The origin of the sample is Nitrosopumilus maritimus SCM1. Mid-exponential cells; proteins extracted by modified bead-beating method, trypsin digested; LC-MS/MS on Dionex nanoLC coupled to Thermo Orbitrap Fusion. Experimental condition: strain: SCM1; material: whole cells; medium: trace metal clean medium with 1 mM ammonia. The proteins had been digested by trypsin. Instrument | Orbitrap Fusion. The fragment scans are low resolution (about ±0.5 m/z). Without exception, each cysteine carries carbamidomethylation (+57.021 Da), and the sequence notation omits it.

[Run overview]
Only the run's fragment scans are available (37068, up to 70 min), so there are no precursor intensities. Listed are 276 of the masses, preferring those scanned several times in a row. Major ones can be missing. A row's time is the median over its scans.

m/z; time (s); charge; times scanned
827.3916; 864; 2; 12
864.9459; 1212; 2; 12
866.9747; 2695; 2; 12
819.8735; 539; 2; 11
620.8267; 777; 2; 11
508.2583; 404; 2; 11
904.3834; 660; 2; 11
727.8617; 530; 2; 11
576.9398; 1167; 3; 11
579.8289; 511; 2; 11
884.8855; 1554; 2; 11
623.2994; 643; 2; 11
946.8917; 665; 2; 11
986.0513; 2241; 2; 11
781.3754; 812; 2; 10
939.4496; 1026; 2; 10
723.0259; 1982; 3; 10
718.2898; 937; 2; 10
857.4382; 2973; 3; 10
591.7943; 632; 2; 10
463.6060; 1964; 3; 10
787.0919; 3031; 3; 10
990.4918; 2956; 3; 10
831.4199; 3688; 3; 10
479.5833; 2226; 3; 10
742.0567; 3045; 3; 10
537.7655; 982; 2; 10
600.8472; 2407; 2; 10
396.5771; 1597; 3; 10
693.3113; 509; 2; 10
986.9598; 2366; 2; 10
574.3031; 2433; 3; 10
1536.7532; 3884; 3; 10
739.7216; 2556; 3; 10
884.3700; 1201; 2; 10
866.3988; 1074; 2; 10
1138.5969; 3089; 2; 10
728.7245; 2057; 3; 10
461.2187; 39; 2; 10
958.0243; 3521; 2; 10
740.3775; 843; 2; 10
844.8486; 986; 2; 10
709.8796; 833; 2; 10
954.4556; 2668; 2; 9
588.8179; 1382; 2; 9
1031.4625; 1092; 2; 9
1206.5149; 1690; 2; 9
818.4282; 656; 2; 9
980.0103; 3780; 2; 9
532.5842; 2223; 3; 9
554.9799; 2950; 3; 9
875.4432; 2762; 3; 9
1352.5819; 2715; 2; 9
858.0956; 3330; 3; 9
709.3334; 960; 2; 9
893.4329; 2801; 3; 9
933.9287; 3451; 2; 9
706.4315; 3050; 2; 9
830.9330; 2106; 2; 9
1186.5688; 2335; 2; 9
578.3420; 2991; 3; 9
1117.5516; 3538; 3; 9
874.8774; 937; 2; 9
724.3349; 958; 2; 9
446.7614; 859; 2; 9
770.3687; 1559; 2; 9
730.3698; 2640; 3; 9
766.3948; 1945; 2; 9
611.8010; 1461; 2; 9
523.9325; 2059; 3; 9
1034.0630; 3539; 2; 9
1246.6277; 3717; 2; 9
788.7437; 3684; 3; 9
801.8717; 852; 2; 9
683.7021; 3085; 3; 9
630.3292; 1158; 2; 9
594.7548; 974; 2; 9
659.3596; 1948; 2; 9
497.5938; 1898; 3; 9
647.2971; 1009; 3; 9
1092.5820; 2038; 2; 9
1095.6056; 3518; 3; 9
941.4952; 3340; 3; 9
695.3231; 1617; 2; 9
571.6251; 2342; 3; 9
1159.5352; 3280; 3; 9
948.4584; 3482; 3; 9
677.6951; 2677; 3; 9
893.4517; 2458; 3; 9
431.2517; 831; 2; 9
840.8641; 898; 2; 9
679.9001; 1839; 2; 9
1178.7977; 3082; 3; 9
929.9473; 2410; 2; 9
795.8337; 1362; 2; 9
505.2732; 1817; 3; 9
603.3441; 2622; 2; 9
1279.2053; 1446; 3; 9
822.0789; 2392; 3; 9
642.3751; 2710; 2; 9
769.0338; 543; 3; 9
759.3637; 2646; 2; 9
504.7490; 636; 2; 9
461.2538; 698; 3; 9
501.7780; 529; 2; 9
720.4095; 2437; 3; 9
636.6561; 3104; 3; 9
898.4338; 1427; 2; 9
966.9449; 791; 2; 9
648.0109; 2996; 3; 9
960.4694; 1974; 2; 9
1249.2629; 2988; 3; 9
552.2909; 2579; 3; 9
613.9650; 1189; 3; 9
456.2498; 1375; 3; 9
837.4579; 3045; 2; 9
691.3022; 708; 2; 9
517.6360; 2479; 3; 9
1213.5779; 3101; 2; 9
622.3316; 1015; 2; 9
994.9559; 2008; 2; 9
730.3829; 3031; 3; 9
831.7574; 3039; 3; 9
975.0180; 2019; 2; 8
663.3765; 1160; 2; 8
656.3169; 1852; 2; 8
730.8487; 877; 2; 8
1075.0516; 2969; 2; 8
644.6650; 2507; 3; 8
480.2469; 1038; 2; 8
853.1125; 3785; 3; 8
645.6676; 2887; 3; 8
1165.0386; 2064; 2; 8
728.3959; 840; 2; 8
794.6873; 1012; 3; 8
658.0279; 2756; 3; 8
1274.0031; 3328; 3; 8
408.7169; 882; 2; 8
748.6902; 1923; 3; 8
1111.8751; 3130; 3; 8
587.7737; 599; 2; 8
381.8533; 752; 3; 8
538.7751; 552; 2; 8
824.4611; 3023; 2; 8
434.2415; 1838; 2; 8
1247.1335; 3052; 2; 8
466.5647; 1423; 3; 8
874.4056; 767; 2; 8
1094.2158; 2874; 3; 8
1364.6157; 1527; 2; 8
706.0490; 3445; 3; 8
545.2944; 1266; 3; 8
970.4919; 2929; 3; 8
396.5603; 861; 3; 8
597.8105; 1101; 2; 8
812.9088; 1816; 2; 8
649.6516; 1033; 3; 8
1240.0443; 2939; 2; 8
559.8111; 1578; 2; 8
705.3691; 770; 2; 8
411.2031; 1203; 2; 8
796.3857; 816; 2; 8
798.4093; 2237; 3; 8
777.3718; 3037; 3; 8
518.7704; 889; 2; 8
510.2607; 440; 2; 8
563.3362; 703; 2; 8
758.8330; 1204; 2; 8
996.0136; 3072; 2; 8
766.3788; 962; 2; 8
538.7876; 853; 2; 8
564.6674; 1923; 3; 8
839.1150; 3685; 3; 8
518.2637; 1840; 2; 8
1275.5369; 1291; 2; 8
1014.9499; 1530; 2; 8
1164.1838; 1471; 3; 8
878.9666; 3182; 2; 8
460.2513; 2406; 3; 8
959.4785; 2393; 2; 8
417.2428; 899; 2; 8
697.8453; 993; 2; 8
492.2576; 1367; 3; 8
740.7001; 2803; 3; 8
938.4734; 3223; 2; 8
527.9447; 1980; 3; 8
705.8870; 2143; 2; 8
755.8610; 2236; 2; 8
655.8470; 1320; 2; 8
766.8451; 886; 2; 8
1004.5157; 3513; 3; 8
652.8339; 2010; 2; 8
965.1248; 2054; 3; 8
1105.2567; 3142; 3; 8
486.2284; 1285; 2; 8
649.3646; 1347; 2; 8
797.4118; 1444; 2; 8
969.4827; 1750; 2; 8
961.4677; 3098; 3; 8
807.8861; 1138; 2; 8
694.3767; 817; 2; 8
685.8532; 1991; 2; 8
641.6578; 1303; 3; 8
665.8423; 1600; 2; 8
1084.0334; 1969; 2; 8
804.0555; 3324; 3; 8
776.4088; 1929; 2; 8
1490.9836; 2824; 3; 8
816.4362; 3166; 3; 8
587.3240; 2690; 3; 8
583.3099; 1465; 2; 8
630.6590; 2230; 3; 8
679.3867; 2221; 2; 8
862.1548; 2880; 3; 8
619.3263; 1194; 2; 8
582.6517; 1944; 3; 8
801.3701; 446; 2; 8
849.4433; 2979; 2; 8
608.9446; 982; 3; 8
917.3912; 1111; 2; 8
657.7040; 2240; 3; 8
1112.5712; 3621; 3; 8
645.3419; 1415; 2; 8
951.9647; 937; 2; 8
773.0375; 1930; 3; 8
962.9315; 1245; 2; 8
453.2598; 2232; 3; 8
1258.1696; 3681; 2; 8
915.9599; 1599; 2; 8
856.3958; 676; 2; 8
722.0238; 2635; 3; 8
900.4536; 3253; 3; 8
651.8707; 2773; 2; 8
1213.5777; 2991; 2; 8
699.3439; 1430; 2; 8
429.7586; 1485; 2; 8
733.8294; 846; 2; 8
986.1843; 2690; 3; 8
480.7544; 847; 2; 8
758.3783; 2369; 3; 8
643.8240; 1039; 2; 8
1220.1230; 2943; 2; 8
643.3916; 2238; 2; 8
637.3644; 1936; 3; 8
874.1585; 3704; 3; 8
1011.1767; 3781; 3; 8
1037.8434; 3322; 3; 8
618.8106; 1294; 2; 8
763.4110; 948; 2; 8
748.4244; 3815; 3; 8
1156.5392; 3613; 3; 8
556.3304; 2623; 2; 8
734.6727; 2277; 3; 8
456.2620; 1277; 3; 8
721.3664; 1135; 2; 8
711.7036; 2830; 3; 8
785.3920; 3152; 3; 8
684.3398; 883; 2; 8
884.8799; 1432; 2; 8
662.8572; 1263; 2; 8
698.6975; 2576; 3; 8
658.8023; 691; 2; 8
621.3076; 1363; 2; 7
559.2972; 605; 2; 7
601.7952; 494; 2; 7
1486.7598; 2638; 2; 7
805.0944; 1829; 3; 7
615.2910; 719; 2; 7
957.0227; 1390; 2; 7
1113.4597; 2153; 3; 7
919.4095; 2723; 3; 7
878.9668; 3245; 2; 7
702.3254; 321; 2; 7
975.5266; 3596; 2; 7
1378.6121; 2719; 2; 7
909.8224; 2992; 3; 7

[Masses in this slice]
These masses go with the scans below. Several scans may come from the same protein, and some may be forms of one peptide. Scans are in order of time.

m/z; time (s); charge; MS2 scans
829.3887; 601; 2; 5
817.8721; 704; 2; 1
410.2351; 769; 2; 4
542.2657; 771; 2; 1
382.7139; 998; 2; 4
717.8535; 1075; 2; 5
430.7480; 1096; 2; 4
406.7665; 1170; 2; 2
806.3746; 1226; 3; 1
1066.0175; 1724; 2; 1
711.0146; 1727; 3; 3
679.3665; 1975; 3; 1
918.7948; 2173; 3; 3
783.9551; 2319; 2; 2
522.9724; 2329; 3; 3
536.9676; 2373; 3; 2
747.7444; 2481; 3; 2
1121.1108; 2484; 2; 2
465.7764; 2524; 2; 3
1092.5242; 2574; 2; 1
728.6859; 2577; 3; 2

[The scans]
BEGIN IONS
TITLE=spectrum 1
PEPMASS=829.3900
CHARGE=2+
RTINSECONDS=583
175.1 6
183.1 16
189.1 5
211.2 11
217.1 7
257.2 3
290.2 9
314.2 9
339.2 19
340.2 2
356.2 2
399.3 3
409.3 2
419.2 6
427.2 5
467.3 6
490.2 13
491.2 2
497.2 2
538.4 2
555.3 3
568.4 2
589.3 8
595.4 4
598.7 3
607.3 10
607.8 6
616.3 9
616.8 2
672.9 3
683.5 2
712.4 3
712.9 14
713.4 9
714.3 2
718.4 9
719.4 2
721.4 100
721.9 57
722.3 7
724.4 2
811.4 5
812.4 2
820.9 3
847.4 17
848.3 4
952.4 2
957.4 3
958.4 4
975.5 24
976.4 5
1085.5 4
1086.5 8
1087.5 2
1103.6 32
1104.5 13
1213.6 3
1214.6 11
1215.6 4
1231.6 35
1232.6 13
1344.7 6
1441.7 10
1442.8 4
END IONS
Fragment assignments:
ion	m/z
y(1)	175.1
a(2)	189.1
b(2)	217.1
y(2)	290.2
b(3)	314.2
a(4)	399.3
b(4)-H2O	409.3
y(3)	419.2
b(4)	427.2
y(4)	490.2
y(4) 13C	491.2
b(5)-NH3	538.4
b(5)	555.3
y(5)	589.3
y(10)-H2O++	607.3
y(10)++	616.3
y(11)++	672.9
b(6)	683.5
y(12)-H2O++	712.4
y(6)	718.4
y(6) 13C	719.4
y(12)++	721.4
b(7)	811.4
b(7) 13C	812.4
y(7)	847.4
y(7) 13C	848.3
y(8)-H2O	957.4
y(8)-NH3	958.4
y(8)	975.5
y(8) 13C	976.4
y(9)-H2O	1085.5
y(9)-NH3	1086.5
y(9)-NH3 13C	1087.5
y(9)	1103.6
y(9) 13C	1104.5
y(10)-H2O	1213.6
y(10)-NH3	1214.6
y(10)-NH3 13C	1215.6
y(10)	1231.6
y(10) 13C	1232.6
y(11)	1344.7
y(12)	1441.7
y(12) 13C	1442.8
What it could be:
1) SEPIQQQEEVAEDR, probability 99%

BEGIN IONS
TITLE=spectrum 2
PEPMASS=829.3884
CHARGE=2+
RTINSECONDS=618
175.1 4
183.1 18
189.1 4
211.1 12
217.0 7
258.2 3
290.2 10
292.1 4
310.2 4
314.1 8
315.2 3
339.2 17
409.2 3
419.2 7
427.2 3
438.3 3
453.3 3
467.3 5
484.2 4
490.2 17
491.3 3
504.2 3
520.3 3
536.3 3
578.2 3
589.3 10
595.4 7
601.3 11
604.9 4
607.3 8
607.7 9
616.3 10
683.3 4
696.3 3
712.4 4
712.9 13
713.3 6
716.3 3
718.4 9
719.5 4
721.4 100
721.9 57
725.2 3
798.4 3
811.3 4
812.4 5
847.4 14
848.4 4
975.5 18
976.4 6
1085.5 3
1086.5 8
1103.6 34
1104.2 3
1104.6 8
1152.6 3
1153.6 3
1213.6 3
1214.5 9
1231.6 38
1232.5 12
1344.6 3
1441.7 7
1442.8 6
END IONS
The same precursor as scan 1. Recurring here: that scan's y(7), y(8), y(9), y(10), y(10)++, y(11), y(12) and y(12)++.
Fragment assignments:
ion	m/z
y(1)	175.1
a(2)	189.1
b(2)	217.0
y(2)	290.2
b(3)	314.1
b(4)-H2O	409.2
y(3)	419.2
b(4)	427.2
y(4)	490.2
y(4) 13C	491.3
y(5)	589.3
y(10)++	616.3
b(6)	683.3
y(6)	718.4
y(6) 13C	719.5
y(12)++	721.4
b(7)	811.3
y(7)	847.4
y(7) 13C	848.4
y(8)	975.5
y(8) 13C	976.4
y(9)-H2O	1085.5
y(9)-NH3	1086.5
y(9)	1103.6
y(10)-H2O	1213.6
y(10)-NH3	1214.5
y(10)	1231.6
y(10) 13C	1232.5
y(11)	1344.6
y(12)	1441.7
y(12) 13C	1442.8
What it could be:
1) SEPIQQQEEVAEDR, probability 99%

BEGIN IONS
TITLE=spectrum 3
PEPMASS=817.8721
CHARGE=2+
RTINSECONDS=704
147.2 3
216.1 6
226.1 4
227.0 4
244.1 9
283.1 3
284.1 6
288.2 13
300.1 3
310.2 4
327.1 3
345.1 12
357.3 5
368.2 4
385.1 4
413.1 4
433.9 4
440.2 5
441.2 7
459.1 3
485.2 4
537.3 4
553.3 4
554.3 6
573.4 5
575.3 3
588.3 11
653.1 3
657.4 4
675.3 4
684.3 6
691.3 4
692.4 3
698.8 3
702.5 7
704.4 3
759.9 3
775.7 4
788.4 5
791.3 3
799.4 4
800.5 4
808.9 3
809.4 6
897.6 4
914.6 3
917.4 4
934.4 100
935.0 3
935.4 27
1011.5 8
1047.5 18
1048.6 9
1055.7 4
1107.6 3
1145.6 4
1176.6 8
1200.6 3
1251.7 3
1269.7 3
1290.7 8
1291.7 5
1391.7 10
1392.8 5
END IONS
Fragment assignments:
ion	m/z
y(1)	147.2
a(2)	216.1
b(2)-H2O	226.1
b(2)	244.1
b(3)-H2O	327.1
b(3)	345.1
b(4)-H2O	441.2
b(5)	588.3
b(6)-NH3	684.3
p-H2O++	808.9
y(8)-NH3	917.4
y(8)	934.4
y(9)	1047.5
y(9) 13C	1048.6
y(10)	1176.6
y(11)	1290.7
y(11) 13C	1291.7
y(12)	1391.7
y(12) 13C	1392.8
What it could be:
1) NETNELPSCNSEIK, probability 90%

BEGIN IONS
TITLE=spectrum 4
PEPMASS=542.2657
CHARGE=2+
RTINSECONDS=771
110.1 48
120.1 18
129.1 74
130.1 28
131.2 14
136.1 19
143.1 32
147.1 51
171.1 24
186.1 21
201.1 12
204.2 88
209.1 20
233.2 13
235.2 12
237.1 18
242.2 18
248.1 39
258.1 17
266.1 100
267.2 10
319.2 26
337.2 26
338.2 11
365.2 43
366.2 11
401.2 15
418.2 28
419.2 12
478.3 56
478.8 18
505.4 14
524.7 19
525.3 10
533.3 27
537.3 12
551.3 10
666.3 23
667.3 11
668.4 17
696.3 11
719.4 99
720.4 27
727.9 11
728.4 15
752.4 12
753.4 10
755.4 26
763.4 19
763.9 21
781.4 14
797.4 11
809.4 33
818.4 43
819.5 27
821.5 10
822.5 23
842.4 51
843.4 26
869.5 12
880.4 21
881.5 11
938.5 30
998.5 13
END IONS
Fragment assignments:
ion	m/z
imm H	110.1
b(2)	129.1
y(1)	147.1
y(2)-H2O	186.1
y(2)	204.2
b(3)-H2O	248.1
b(3)	266.1
y(3)	319.2
a(4)	337.2
b(4)	365.2
b(4) 13C	366.2
y(4)	418.2
y(8)++	478.3
b(5)	551.3
b(6)	666.3
b(6) 13C	667.3
y(6)	719.4
y(6) 13C	720.4
y(7)	818.4
y(7) 13C	819.5
b(8)	880.4
b(8) 13C	881.5
y(8)-NH3	938.5
What it could be:
1) GAHVWDVDGK, probability 99%

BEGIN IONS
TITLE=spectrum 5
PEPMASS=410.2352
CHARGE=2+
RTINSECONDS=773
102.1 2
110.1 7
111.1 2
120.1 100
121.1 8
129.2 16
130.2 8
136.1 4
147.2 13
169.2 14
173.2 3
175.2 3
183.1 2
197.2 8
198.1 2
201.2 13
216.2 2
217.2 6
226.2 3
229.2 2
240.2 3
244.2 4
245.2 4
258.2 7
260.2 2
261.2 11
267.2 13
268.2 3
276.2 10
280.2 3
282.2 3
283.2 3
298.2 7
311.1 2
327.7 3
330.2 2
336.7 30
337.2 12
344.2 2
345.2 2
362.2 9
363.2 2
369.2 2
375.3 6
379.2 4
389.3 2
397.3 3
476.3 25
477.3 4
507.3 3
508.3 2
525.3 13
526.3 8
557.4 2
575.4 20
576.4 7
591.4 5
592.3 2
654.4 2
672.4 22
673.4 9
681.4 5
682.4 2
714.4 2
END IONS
Fragment assignments:
ion	m/z
y(1)-H2O	129.2
y(1)	147.2
a(2)	217.2
b(2)	245.2
y(2)-H2O	258.2
y(2)	276.2
y(6)++	336.7
b(3)	344.2
y(3)	375.3
y(4)	476.3
y(4) 13C	477.3
y(5)-H2O	557.4
y(5)	575.4
y(5) 13C	576.4
y(6)	672.4
b(6)	673.4
What it could be:
1) FPVTVEK, probability 99%

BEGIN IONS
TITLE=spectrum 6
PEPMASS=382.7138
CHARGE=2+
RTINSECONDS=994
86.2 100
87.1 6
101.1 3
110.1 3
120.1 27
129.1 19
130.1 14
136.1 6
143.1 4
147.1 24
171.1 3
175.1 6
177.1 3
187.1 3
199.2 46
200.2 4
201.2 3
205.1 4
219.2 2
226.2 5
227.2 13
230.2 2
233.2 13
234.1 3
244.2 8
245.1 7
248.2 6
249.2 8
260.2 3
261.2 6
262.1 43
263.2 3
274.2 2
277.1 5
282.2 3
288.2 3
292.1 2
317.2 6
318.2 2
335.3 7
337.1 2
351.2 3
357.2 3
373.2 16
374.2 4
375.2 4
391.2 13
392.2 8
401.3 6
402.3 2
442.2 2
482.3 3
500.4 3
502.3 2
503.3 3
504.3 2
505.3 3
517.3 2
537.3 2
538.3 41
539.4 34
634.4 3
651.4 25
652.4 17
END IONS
Fragment assignments: no assignments
What it could be: unassigned

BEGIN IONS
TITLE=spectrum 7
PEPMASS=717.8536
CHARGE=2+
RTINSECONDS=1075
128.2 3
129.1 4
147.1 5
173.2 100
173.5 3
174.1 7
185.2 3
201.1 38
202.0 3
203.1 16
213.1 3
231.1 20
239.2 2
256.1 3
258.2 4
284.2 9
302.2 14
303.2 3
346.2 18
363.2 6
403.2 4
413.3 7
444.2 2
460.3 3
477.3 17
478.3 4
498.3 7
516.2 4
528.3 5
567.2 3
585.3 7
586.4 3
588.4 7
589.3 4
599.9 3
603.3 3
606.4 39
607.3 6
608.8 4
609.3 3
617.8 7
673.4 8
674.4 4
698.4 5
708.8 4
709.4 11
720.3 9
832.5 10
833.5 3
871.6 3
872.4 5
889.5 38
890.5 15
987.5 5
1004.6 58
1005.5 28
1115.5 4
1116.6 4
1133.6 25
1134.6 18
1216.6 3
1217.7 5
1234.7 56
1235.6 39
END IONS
Fragment assignments:
ion	m/z
y(1)-H2O	129.1
y(1)	147.1
a(2)	173.2
b(2)	201.1
y(2)-H2O	258.2
b(3)-H2O	284.2
b(3)	302.2
y(3)-NH3	346.2
y(3)	363.2
a(4)	403.2
b(4)-H2O	413.3
y(4)-NH3	460.3
y(4)	477.3
y(4) 13C	478.3
b(5)-H2O	528.3
b(6)-H2O	585.3
b(6)-H2O 13C	586.4
y(5)-H2O	588.4
b(6)	603.3
y(5)	606.4
y(5) 13C	607.3
y(11)++	617.8
b(7)-H2O	698.4
y(7)	832.5
y(7) 13C	833.5
y(8)-H2O	871.6
y(8)-NH3	872.4
y(8)	889.5
y(8) 13C	890.5
y(9)-NH3	987.5
y(9)	1004.6
y(9) 13C	1005.5
y(10)-H2O	1115.5
y(10)	1133.6
y(10) 13C	1134.6
y(11)-H2O	1216.6
y(11)	1234.7
y(11) 13C	1235.6
What it could be:
1) SITEDGLIENSEK, probability 99%

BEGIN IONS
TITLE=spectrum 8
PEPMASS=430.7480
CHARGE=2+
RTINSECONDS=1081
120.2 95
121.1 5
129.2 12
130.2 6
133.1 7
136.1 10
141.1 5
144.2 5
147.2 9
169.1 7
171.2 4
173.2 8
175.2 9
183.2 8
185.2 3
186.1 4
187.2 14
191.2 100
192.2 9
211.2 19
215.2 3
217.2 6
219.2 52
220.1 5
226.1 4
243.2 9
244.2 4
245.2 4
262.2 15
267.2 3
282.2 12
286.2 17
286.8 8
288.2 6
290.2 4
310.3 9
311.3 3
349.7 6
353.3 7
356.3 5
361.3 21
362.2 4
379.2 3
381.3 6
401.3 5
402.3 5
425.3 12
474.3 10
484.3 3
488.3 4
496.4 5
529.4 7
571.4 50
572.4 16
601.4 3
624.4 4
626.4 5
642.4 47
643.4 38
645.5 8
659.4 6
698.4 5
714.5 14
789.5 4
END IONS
Fragment assignments:
ion	m/z
imm F	120.2
y(1)-H2O	129.2
y(1)	147.2
a(2)	191.2
b(2)	219.2
y(2) or a(3)	262.2
y(5)++	286.2
b(3)	290.2
y(3)	361.3
y(3) 13C	362.2
y(4)	474.3
y(5)	571.4
y(5) 13C	572.4
y(6)-H2O	624.4
y(6)	642.4
b(7)	714.5
y(7)	789.5
What it could be:
1) AFAPLVDK, probability 99%

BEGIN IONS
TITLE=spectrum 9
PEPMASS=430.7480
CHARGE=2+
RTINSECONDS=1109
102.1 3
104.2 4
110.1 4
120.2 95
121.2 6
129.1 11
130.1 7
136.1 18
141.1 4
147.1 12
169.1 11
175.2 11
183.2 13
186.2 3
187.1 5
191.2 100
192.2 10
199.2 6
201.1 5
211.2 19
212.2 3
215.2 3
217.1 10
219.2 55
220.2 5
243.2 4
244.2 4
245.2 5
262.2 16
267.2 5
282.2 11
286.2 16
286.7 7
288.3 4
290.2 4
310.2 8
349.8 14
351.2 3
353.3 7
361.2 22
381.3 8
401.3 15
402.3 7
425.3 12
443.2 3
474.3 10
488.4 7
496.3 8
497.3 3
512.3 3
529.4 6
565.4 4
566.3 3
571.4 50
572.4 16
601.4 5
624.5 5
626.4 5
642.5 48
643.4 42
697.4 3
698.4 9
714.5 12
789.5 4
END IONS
The same precursor as scan 8 and at about the same time. Recurring here: scan 8's b(7), y(1), y(3), y(4), y(5), y(5)++, y(6) and y(7).
Fragment assignments:
ion	m/z
imm F	120.2
y(1)-H2O	129.1
y(1)	147.1
a(2)	191.2
b(2)-H2O	201.1
b(2)	219.2
y(2)-NH3	245.2
y(2) or a(3)	262.2
y(5)++	286.2
b(3)	290.2
y(3)	361.2
y(4)	474.3
y(5)	571.4
y(5) 13C	572.4
y(6)-H2O	624.5
y(6)	642.5
b(7)	714.5
y(7)	789.5
What it could be:
1) AFAPLVDK, probability 99%

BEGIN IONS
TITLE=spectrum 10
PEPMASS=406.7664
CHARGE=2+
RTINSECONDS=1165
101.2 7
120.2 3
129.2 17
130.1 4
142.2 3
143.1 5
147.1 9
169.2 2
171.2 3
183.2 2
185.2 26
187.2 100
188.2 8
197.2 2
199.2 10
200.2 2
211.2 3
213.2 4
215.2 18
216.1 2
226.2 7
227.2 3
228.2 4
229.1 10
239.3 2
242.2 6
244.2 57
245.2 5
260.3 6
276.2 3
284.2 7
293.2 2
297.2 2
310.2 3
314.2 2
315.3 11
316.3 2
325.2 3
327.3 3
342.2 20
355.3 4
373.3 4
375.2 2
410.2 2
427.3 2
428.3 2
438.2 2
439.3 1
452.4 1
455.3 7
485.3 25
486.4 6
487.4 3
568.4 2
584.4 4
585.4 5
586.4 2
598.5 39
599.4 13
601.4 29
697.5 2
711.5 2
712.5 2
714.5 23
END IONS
Fragment assignments:
ion	m/z
y(1)-H2O	129.2
y(1)	147.1
a(2)	187.2
b(2)	215.2
y(2)-H2O	226.2
y(2)	244.2
b(3)-H2O	310.2
y(3)	315.3
y(5)	485.3
y(5) 13C	486.4
y(6)	598.5
y(6) 13C	599.4
What it could be:
1) TLIGLAPK, probability 99%

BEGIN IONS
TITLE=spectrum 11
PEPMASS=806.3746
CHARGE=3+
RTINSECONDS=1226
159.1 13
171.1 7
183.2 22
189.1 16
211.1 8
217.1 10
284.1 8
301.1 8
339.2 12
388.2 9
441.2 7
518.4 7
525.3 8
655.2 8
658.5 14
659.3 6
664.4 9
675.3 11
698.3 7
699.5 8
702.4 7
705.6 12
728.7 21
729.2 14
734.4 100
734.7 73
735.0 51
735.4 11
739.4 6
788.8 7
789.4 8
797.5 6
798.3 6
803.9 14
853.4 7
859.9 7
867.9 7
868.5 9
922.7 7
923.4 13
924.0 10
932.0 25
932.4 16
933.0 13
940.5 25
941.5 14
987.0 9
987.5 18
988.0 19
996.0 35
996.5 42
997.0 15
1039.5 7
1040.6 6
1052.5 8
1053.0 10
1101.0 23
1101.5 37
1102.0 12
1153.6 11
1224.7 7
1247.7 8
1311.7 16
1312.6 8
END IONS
Compared with scan 1, the neutral mass is about 759.34 Da heavier. Recurring here: that scan's b(2). Shifted by that mass, divided by the ion's charge: that scan's y(10)++ to 996.0 (y(16)++ here), y(12)++ to 1101.0 (y(18)++ here).
Fragment assignments:
ion	m/z
a(2)	189.1
b(2)	217.1
y(8)++	525.3
y(16)+++	664.4
y(11)++	675.3
y(18)+++	734.4
y(12)++	739.4
y(13)++	803.9
y(15)++	932.0
b(8)	940.5
b(8) 13C	941.5
y(16)-H2O++	987.0
y(16)++	996.0
y(17)++ or b(9)-NH3	1052.5
y(18)++	1101.0
What it could be:
1) SEPIQQQEEVAEDRLCPTCK, probability 90%

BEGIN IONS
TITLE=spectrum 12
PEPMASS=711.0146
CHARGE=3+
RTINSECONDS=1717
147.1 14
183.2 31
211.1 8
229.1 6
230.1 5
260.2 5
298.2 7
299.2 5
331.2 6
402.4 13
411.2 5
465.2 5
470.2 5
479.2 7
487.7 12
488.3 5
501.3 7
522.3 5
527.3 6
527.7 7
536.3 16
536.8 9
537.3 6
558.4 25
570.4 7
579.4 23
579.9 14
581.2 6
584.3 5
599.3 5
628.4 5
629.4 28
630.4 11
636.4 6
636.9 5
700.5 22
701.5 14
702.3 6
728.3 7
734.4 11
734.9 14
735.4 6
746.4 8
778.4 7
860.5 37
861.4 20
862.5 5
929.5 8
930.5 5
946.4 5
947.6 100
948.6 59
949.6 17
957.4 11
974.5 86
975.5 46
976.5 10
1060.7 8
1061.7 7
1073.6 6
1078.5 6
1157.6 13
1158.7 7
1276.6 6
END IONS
Fragment assignments:
ion	m/z
y(1)	147.1
y(2)	260.2
y(3)	331.2
y(4) or b(8)++	402.4
b(4)	411.2
a(5)	470.2
b(10)++	487.7
y(5)	501.3
b(11)-H2O++	527.3
b(11)++	536.3
y(6)	558.4
y(12)-H2O++	570.4
y(12)++	579.4
b(6)-H2O	581.2
b(6)	599.3
y(7)	629.4
y(7) 13C	630.4
y(8)	700.5
b(7)-H2O	728.3
b(7)	746.4
b(16)-H2O++	778.4
y(9)	860.5
y(9) 13C	861.4
y(10)-H2O	929.5
y(10)-H2O 13C	930.5
y(10)	947.6
y(10) 13C	948.6
b(10)-NH3	957.4
b(10)	974.5
b(10) 13C	975.5
y(11)	1060.7
y(11) 13C	1061.7
y(12)	1157.6
y(12) 13C	1158.7
What it could be:
1) GEHSSTFGGNPISCAAGVAALK, probability 99%

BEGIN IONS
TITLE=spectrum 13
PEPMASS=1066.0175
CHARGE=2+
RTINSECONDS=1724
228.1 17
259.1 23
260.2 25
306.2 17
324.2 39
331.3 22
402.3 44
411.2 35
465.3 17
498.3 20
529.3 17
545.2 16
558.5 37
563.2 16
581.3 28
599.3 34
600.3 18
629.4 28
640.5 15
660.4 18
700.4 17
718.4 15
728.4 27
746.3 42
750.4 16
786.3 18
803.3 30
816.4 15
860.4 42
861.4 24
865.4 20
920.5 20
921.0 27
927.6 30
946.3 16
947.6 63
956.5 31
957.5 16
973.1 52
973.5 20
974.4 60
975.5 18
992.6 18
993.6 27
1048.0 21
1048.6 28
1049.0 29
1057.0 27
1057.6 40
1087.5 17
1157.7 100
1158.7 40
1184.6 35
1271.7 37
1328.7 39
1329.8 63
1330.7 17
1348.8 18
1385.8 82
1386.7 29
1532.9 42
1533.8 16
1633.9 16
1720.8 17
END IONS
Same neutral mass as scan 12, at another charge and at about the same time. The peaks in common include that scan's b(10), y(2), y(3), y(6), y(7), y(8), y(10) and y(12).
Fragment assignments:
ion	m/z
y(2)	260.2
b(3)-H2O	306.2
b(3)	324.2
y(3)	331.3
y(4)	402.3
b(4)	411.2
b(5)	498.3
y(6)	558.5
b(6)-H2O	581.3
b(6)	599.3
b(6) 13C	600.3
y(7)	629.4
y(8)	700.4
a(7)	718.4
b(7)-H2O	728.4
b(7)	746.3
b(8)-NH3	786.3
b(8)	803.3
b(9) or y(9)	860.4
b(18)++	865.4
y(10)	947.6
b(10)-H2O	956.5
y(20)++	973.1
b(10)	974.4
b(10) 13C	975.5
p-H2O++	1057.0
y(12)	1157.7
y(12) 13C	1158.7
b(12)	1184.6
y(13)	1271.7
y(14)	1328.7
y(15)	1385.8
y(15) 13C	1386.7
y(16)	1532.9
y(16) 13C	1533.8
y(17)	1633.9
y(18)	1720.8
What it could be:
1) GEHSSTFGGNPISCAAGVAALK, probability 99%

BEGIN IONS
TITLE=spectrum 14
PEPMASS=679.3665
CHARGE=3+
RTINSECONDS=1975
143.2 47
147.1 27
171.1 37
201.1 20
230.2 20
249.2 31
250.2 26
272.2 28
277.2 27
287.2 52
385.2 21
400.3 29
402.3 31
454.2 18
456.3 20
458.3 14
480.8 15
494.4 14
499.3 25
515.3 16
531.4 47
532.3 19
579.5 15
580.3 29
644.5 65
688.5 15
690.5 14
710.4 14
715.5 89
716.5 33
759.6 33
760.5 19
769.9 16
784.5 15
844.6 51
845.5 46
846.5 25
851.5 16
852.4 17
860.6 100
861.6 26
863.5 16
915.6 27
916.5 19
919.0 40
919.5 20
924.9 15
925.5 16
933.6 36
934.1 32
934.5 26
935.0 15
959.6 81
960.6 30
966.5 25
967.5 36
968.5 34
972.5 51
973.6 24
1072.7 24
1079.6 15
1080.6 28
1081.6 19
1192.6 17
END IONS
Fragment assignments:
ion	m/z
a(2)	143.2
y(1)	147.1
b(2)	171.1
b(3)	272.2
b(4)	400.3
y(4)	402.3
y(9)++	458.3
b(5)	499.3
y(5)	531.4
y(5) 13C	532.3
y(6)	644.5
y(7)	715.5
y(7) 13C	716.5
y(8)	844.6
b(8)	863.5
y(9)	915.6
y(9) 13C	916.5
y(18)++	933.6
y(10)	972.5
y(10) 13C	973.6
b(12)	1192.6
What it could be:
1) GLTQVHLNNSGAEAIEAAIK, probability 99%

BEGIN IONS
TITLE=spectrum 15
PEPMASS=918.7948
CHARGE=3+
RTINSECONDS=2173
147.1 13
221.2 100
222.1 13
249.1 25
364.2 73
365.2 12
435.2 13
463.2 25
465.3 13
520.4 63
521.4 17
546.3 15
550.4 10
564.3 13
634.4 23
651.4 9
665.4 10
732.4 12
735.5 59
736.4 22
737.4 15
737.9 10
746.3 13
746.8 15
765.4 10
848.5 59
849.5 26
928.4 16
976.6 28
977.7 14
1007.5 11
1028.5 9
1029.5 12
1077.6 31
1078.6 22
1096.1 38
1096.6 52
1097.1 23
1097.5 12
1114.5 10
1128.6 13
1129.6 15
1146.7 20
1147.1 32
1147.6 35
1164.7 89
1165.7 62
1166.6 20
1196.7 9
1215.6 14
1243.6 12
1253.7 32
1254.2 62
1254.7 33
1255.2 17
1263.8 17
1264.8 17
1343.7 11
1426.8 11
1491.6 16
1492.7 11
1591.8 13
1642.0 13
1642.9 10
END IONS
Fragment assignments:
ion	m/z
y(1)	147.1
a(2)	221.2
b(2)	249.1
b(3)	364.2
b(3) 13C	365.2
b(4)	463.2
y(4)	520.4
y(4) 13C	521.4
b(5)-H2O	546.3
b(5)	564.3
y(5)	634.4
y(6)	735.5
y(6) 13C	736.4
b(13)++	746.8
y(7)	848.5
y(7) 13C	849.5
y(8)	976.6
y(8) 13C	977.7
y(9)	1077.6
y(9) 13C	1078.6
y(19)++	1096.1
y(20)++ or y(10)-H2O	1146.7
y(10)	1164.7
y(10) 13C	1165.7
y(22)++	1253.7
y(11)	1263.8
y(11) 13C	1264.8
y(12)	1426.8
b(13)	1491.6
b(13) 13C	1492.7
y(14)	1642.0
y(14) 13C	1642.9
What it could be:
1) TFDVTPSEHVTNYVSTQITNPYIK, probability 99%

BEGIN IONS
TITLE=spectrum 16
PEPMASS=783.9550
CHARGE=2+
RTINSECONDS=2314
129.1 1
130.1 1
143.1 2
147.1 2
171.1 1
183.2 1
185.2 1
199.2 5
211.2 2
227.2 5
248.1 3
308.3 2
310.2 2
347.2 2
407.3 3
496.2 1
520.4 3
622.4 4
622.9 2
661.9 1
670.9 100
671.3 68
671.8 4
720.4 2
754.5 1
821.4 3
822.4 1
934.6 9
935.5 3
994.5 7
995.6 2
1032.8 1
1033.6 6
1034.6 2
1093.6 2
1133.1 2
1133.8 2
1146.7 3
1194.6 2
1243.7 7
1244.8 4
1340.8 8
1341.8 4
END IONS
Fragment assignments:
ion	m/z
y(1)-H2O	129.1
a(2)	199.2
b(2)	227.2
y(2)	248.1
y(3)	347.2
y(11)++	622.4
y(12)++	670.9
y(6)	720.4
y(7)	821.4
y(7) 13C	822.4
y(8)	934.6
y(8) 13C	935.5
y(9)	1033.6
y(9) 13C	1034.6
y(10)	1146.7
y(11)	1243.7
y(11) 13C	1244.8
y(12)	1340.8
y(12) 13C	1341.8
What it could be:
1) ILPPLVITEEDVTK, probability 99%

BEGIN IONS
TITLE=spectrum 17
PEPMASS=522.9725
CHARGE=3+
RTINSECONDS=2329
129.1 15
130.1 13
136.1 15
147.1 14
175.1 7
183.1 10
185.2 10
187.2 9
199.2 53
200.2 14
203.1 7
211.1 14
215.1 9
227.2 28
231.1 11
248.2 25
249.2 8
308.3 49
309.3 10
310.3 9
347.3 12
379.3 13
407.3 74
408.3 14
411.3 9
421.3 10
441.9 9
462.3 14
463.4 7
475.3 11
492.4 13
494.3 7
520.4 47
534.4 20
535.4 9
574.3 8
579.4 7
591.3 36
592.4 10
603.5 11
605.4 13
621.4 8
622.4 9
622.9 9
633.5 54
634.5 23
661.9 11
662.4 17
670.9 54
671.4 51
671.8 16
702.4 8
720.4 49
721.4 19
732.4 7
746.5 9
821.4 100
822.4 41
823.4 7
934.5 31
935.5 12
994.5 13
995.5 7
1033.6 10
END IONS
The same neutral mass as scan 16, at another charge and at about the same time. The peaks in common include that scan's y(2), y(3), y(6), y(7), y(8), y(9), y(11)++ and y(12)++.
Fragment assignments:
ion	m/z
y(1)-H2O	129.1
y(1)	147.1
a(2)	199.2
b(2)	227.2
y(2)-NH3	231.1
y(2)	248.2
y(3)	347.3
y(7)++	411.3
b(4)	421.3
y(4)	462.3
b(5)	534.4
b(5) 13C	535.4
y(5)	591.3
y(5) 13C	592.4
a(6)	605.4
y(11)++	622.4
b(6)	633.5
b(6) 13C	634.5
y(12)++	670.9
y(6)	720.4
y(6) 13C	721.4
b(7)	746.5
y(7)	821.4
y(7) 13C	822.4
y(8)	934.5
y(8) 13C	935.5
y(9)	1033.6
What it could be:
1) ILPPLVITEEDVTK, probability 99%

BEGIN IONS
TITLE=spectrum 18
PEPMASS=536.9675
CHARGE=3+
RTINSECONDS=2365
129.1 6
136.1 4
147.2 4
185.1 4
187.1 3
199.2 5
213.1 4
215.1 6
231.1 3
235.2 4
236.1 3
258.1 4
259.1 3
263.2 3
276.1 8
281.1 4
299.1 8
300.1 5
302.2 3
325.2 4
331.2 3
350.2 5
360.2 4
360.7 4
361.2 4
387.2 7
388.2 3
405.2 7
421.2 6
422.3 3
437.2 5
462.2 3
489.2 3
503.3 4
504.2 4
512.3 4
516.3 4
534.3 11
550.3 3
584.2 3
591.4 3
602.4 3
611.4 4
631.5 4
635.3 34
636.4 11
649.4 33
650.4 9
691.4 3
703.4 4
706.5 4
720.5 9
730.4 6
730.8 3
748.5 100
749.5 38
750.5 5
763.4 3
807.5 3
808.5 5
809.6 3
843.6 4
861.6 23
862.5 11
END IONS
Fragment assignments:
ion	m/z
y(1)-H2O	129.1
y(1)	147.2
b(2)	213.1
y(2)	276.1
b(3)	350.2
y(3)-H2O	387.2
y(3)	405.2
b(4)	421.2
y(4)	534.3
y(5)	635.3
y(5) 13C	636.4
b(6)	649.4
b(6) 13C	650.4
a(7)	720.5
y(6) or b(7)	748.5
b(8) or y(7)	861.6
What it could be:
1) VLHALDVILTEEEK, probability 99%

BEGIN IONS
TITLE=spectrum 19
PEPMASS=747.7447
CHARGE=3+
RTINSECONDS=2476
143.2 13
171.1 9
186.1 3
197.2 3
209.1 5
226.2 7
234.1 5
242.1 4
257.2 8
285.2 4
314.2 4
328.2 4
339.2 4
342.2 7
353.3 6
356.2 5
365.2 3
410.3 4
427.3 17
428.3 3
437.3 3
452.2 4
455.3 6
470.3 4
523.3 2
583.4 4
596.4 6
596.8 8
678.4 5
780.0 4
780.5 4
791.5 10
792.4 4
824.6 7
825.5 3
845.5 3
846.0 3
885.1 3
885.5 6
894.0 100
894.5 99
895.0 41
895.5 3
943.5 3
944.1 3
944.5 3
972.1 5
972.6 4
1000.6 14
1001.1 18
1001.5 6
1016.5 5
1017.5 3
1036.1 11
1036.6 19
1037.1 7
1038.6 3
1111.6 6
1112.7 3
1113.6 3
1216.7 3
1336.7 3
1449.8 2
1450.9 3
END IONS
Fragment assignments:
ion	m/z
a(2)	143.2
b(2)	171.1
y(2)	234.1
b(3)	242.1
b(5)	356.2
y(3)	365.2
a(6)	427.3
b(6)-H2O	437.3
y(4)	452.2
b(6)	455.3
y(5)	523.3
y(15)++	780.0
y(16)++	845.5
y(17)++	894.0
y(9)-NH3	944.5
y(19)++	972.1
y(20)++	1000.6
y(21)++	1036.1
y(11)	1216.7
What it could be:
1) GIAGGVPMGATLVRPDILASMSK, probability 99%

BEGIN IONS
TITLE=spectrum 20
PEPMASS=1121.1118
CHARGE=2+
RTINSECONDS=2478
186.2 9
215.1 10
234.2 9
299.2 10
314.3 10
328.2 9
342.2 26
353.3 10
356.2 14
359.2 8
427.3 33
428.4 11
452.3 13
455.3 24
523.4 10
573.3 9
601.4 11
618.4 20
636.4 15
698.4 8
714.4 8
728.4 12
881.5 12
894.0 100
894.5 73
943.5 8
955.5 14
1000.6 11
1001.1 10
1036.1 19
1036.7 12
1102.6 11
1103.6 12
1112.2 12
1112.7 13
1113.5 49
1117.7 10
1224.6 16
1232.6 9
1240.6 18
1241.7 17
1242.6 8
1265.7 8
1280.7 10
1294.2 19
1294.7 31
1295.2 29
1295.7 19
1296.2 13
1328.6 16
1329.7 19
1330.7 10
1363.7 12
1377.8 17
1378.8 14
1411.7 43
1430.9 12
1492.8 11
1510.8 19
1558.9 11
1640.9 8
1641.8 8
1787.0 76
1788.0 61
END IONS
Same neutral mass as scan 19, at another charge and at about the same time. Shared peaks include scan 19's b(5), b(6), y(2), y(4), y(5), y(17)++, y(20)++ and y(21)++.
Fragment assignments:
ion	m/z
y(2)	234.2
b(4)	299.2
a(5)	328.2
b(5)	356.2
a(6)	427.3
y(4)	452.3
b(6)	455.3
y(5)	523.4
y(6)-H2O	618.4
y(6)	636.4
y(17)++	894.0
y(9)-H2O or y(18)++	943.5
y(20)++	1000.6
y(21)++	1036.1
p-H2O++	1112.2
y(10)	1117.7
b(14)	1280.7
y(12)	1329.7
y(12) 13C	1330.7
b(15)	1377.8
b(15) 13C	1378.8
y(13)	1430.9
b(16)	1492.8
y(15)	1558.9
y(17)	1787.0
y(17) 13C	1788.0
What it could be:
1) GIAGGVPMGATLVRPDILASMSK, probability 99%

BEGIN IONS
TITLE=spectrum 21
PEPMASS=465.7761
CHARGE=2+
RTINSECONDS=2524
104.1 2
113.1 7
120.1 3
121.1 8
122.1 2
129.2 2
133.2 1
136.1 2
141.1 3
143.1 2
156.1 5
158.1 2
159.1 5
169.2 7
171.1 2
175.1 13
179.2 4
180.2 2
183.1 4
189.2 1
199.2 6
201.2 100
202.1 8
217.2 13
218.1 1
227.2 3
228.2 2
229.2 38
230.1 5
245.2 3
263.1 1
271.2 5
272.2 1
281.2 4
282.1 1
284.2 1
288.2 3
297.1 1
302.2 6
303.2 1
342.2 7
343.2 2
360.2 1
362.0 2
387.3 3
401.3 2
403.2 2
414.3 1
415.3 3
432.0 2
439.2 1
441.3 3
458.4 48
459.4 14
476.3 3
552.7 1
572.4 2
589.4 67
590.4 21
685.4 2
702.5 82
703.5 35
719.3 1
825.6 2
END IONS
Fragment assignments:
ion	m/z
y(1)	175.1
a(2)	201.2
b(2)	229.2
y(2)-NH3	271.2
y(2)	288.2
b(3)	342.2
y(3)	401.3
y(4)-NH3	441.3
y(4)	458.4
y(4) 13C	459.4
y(5)-NH3	572.4
y(5)	589.4
y(5) 13C	590.4
y(6)-NH3	685.4
y(6)	702.5
y(6) 13C	703.5
What it could be:
1) DILMGLIR, probability 99%

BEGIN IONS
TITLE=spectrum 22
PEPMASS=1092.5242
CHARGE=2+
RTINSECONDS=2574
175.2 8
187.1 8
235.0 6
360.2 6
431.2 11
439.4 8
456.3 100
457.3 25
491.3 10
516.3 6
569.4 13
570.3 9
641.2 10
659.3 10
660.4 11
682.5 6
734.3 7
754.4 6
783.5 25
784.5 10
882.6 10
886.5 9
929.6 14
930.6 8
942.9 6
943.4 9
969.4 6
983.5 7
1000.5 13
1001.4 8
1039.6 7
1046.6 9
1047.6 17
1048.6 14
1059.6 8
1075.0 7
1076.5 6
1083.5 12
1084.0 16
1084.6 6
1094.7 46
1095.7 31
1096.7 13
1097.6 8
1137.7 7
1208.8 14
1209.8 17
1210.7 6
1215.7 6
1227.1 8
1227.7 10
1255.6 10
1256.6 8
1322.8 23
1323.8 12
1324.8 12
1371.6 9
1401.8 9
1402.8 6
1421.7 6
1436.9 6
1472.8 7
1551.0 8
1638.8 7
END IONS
Fragment assignments:
ion	m/z
y(4)	491.3
b(12)++	734.3
b(6)	783.5
b(6) 13C	784.5
y(8)	929.6
y(8) 13C	930.6
y(16)++	942.9
b(7)	969.4
y(9)-NH3	983.5
y(9)	1000.5
y(9) 13C	1001.4
b(8)	1083.5
y(11)	1215.7
b(10)	1255.6
b(10) 13C	1256.6
y(12)	1401.8
y(12) 13C	1402.8
What it could be:
1) LWACDHWNTAPDILCLAK, probability 90%

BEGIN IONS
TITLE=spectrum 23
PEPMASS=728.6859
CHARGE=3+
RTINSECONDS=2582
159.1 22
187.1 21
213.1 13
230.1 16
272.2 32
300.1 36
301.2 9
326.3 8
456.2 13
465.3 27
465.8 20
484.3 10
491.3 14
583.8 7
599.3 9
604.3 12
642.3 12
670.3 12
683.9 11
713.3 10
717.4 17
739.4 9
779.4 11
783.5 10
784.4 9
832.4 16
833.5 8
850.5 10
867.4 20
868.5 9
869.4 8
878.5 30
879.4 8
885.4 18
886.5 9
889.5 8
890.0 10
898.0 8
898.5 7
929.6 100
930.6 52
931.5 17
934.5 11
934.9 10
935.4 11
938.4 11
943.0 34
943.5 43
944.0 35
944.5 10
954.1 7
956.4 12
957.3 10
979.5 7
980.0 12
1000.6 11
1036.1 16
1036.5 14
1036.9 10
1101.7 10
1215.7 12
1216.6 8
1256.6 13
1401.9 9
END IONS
Same neutral mass as scan 22, at another charge and at about the same time. Recurring here: scan 22's b(6), y(4), y(8), y(9), y(11), y(12) and y(16)++.
Fragment assignments:
ion	m/z
imm W	159.1
a(2)	272.2
b(2)	300.1
y(8)++	465.3
y(4)	491.3
b(9)-H2O++	583.8
y(5)	604.3
y(6)	717.4
b(6)	783.5
y(7)	832.4
y(7) 13C	833.5
y(15)-H2O++	898.5
y(8)	929.6
y(8) 13C	930.6
y(16)++	943.0
y(9)	1000.6
y(17)++	1036.1
y(10)	1101.7
y(11)	1215.7
y(11) 13C	1216.6
y(12)	1401.9
What it could be:
1) LWACDHWNTAPDILCLAK, probability 99%

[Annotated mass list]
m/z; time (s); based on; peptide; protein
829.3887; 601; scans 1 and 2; SEPIQQQEEVAEDR; Vitamin B12-dependent ribonucleotide reductase (A9A645)
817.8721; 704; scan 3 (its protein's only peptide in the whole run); NETNELPSCNSEIK; GIY-YIG domain-containing protein (A9A274) (rests on one peptide)
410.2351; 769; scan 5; FPVTVEK; lysJ
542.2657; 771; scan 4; GAHVWDVDGK; lysJ
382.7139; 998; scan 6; unlabelled; -
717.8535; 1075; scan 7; SITEDGLIENSEK; lysJ
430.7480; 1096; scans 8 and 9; AFAPLVDK; lysJ
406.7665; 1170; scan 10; TLIGLAPK; lysJ
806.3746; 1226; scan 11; SEPIQQQEEVAEDRLCPTCK; Vitamin B12-dependent ribonucleotide reductase (A9A645)
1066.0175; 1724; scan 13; GEHSSTFGGNPISCAAGVAALK; lysJ
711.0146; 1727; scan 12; GEHSSTFGGNPISCAAGVAALK; lysJ
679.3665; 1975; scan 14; GLTQVHLNNSGAEAIEAAIK; lysJ
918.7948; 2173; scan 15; TFDVTPSEHVTNYVSTQITNPYIK; Vitamin B12-dependent ribonucleotide reductase (A9A645)
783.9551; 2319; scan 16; ILPPLVITEEDVTK; lysJ
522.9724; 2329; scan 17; ILPPLVITEEDVTK; lysJ
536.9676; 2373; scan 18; VLHALDVILTEEEK; lysJ
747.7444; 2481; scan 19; GIAGGVPMGATLVRPDILASMSK; lysJ
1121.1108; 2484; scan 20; GIAGGVPMGATLVRPDILASMSK; lysJ
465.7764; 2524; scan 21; DILMGLIR; lysJ
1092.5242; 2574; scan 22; LWACDHWNTAPDILCLAK; lysJ
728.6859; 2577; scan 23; LWACDHWNTAPDILCLAK; lysJ

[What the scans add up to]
- Scans 1, 2, 11 and 15: 3 peptides of Vitamin B12-dependent ribonucleotide reductase (Nmar_1627, A9A645). These scans cover residues 801-824 and 842-861 of its 884 residues.
- Scans 4, 5, 7, 8, 9, 10, 12, 13, 14, 16, 17, 18, 19, 20, 21, 22 and 23: 12 peptides of Putative [LysW]-aminoadipate semialdehyde/glutamate semialdehyde transaminase (lysJ, A9A1K8). These scans cover residues 14-20, 23-32, 82-109, 146-153, 224-299, 338-345 and 360-387 of its 393 residues.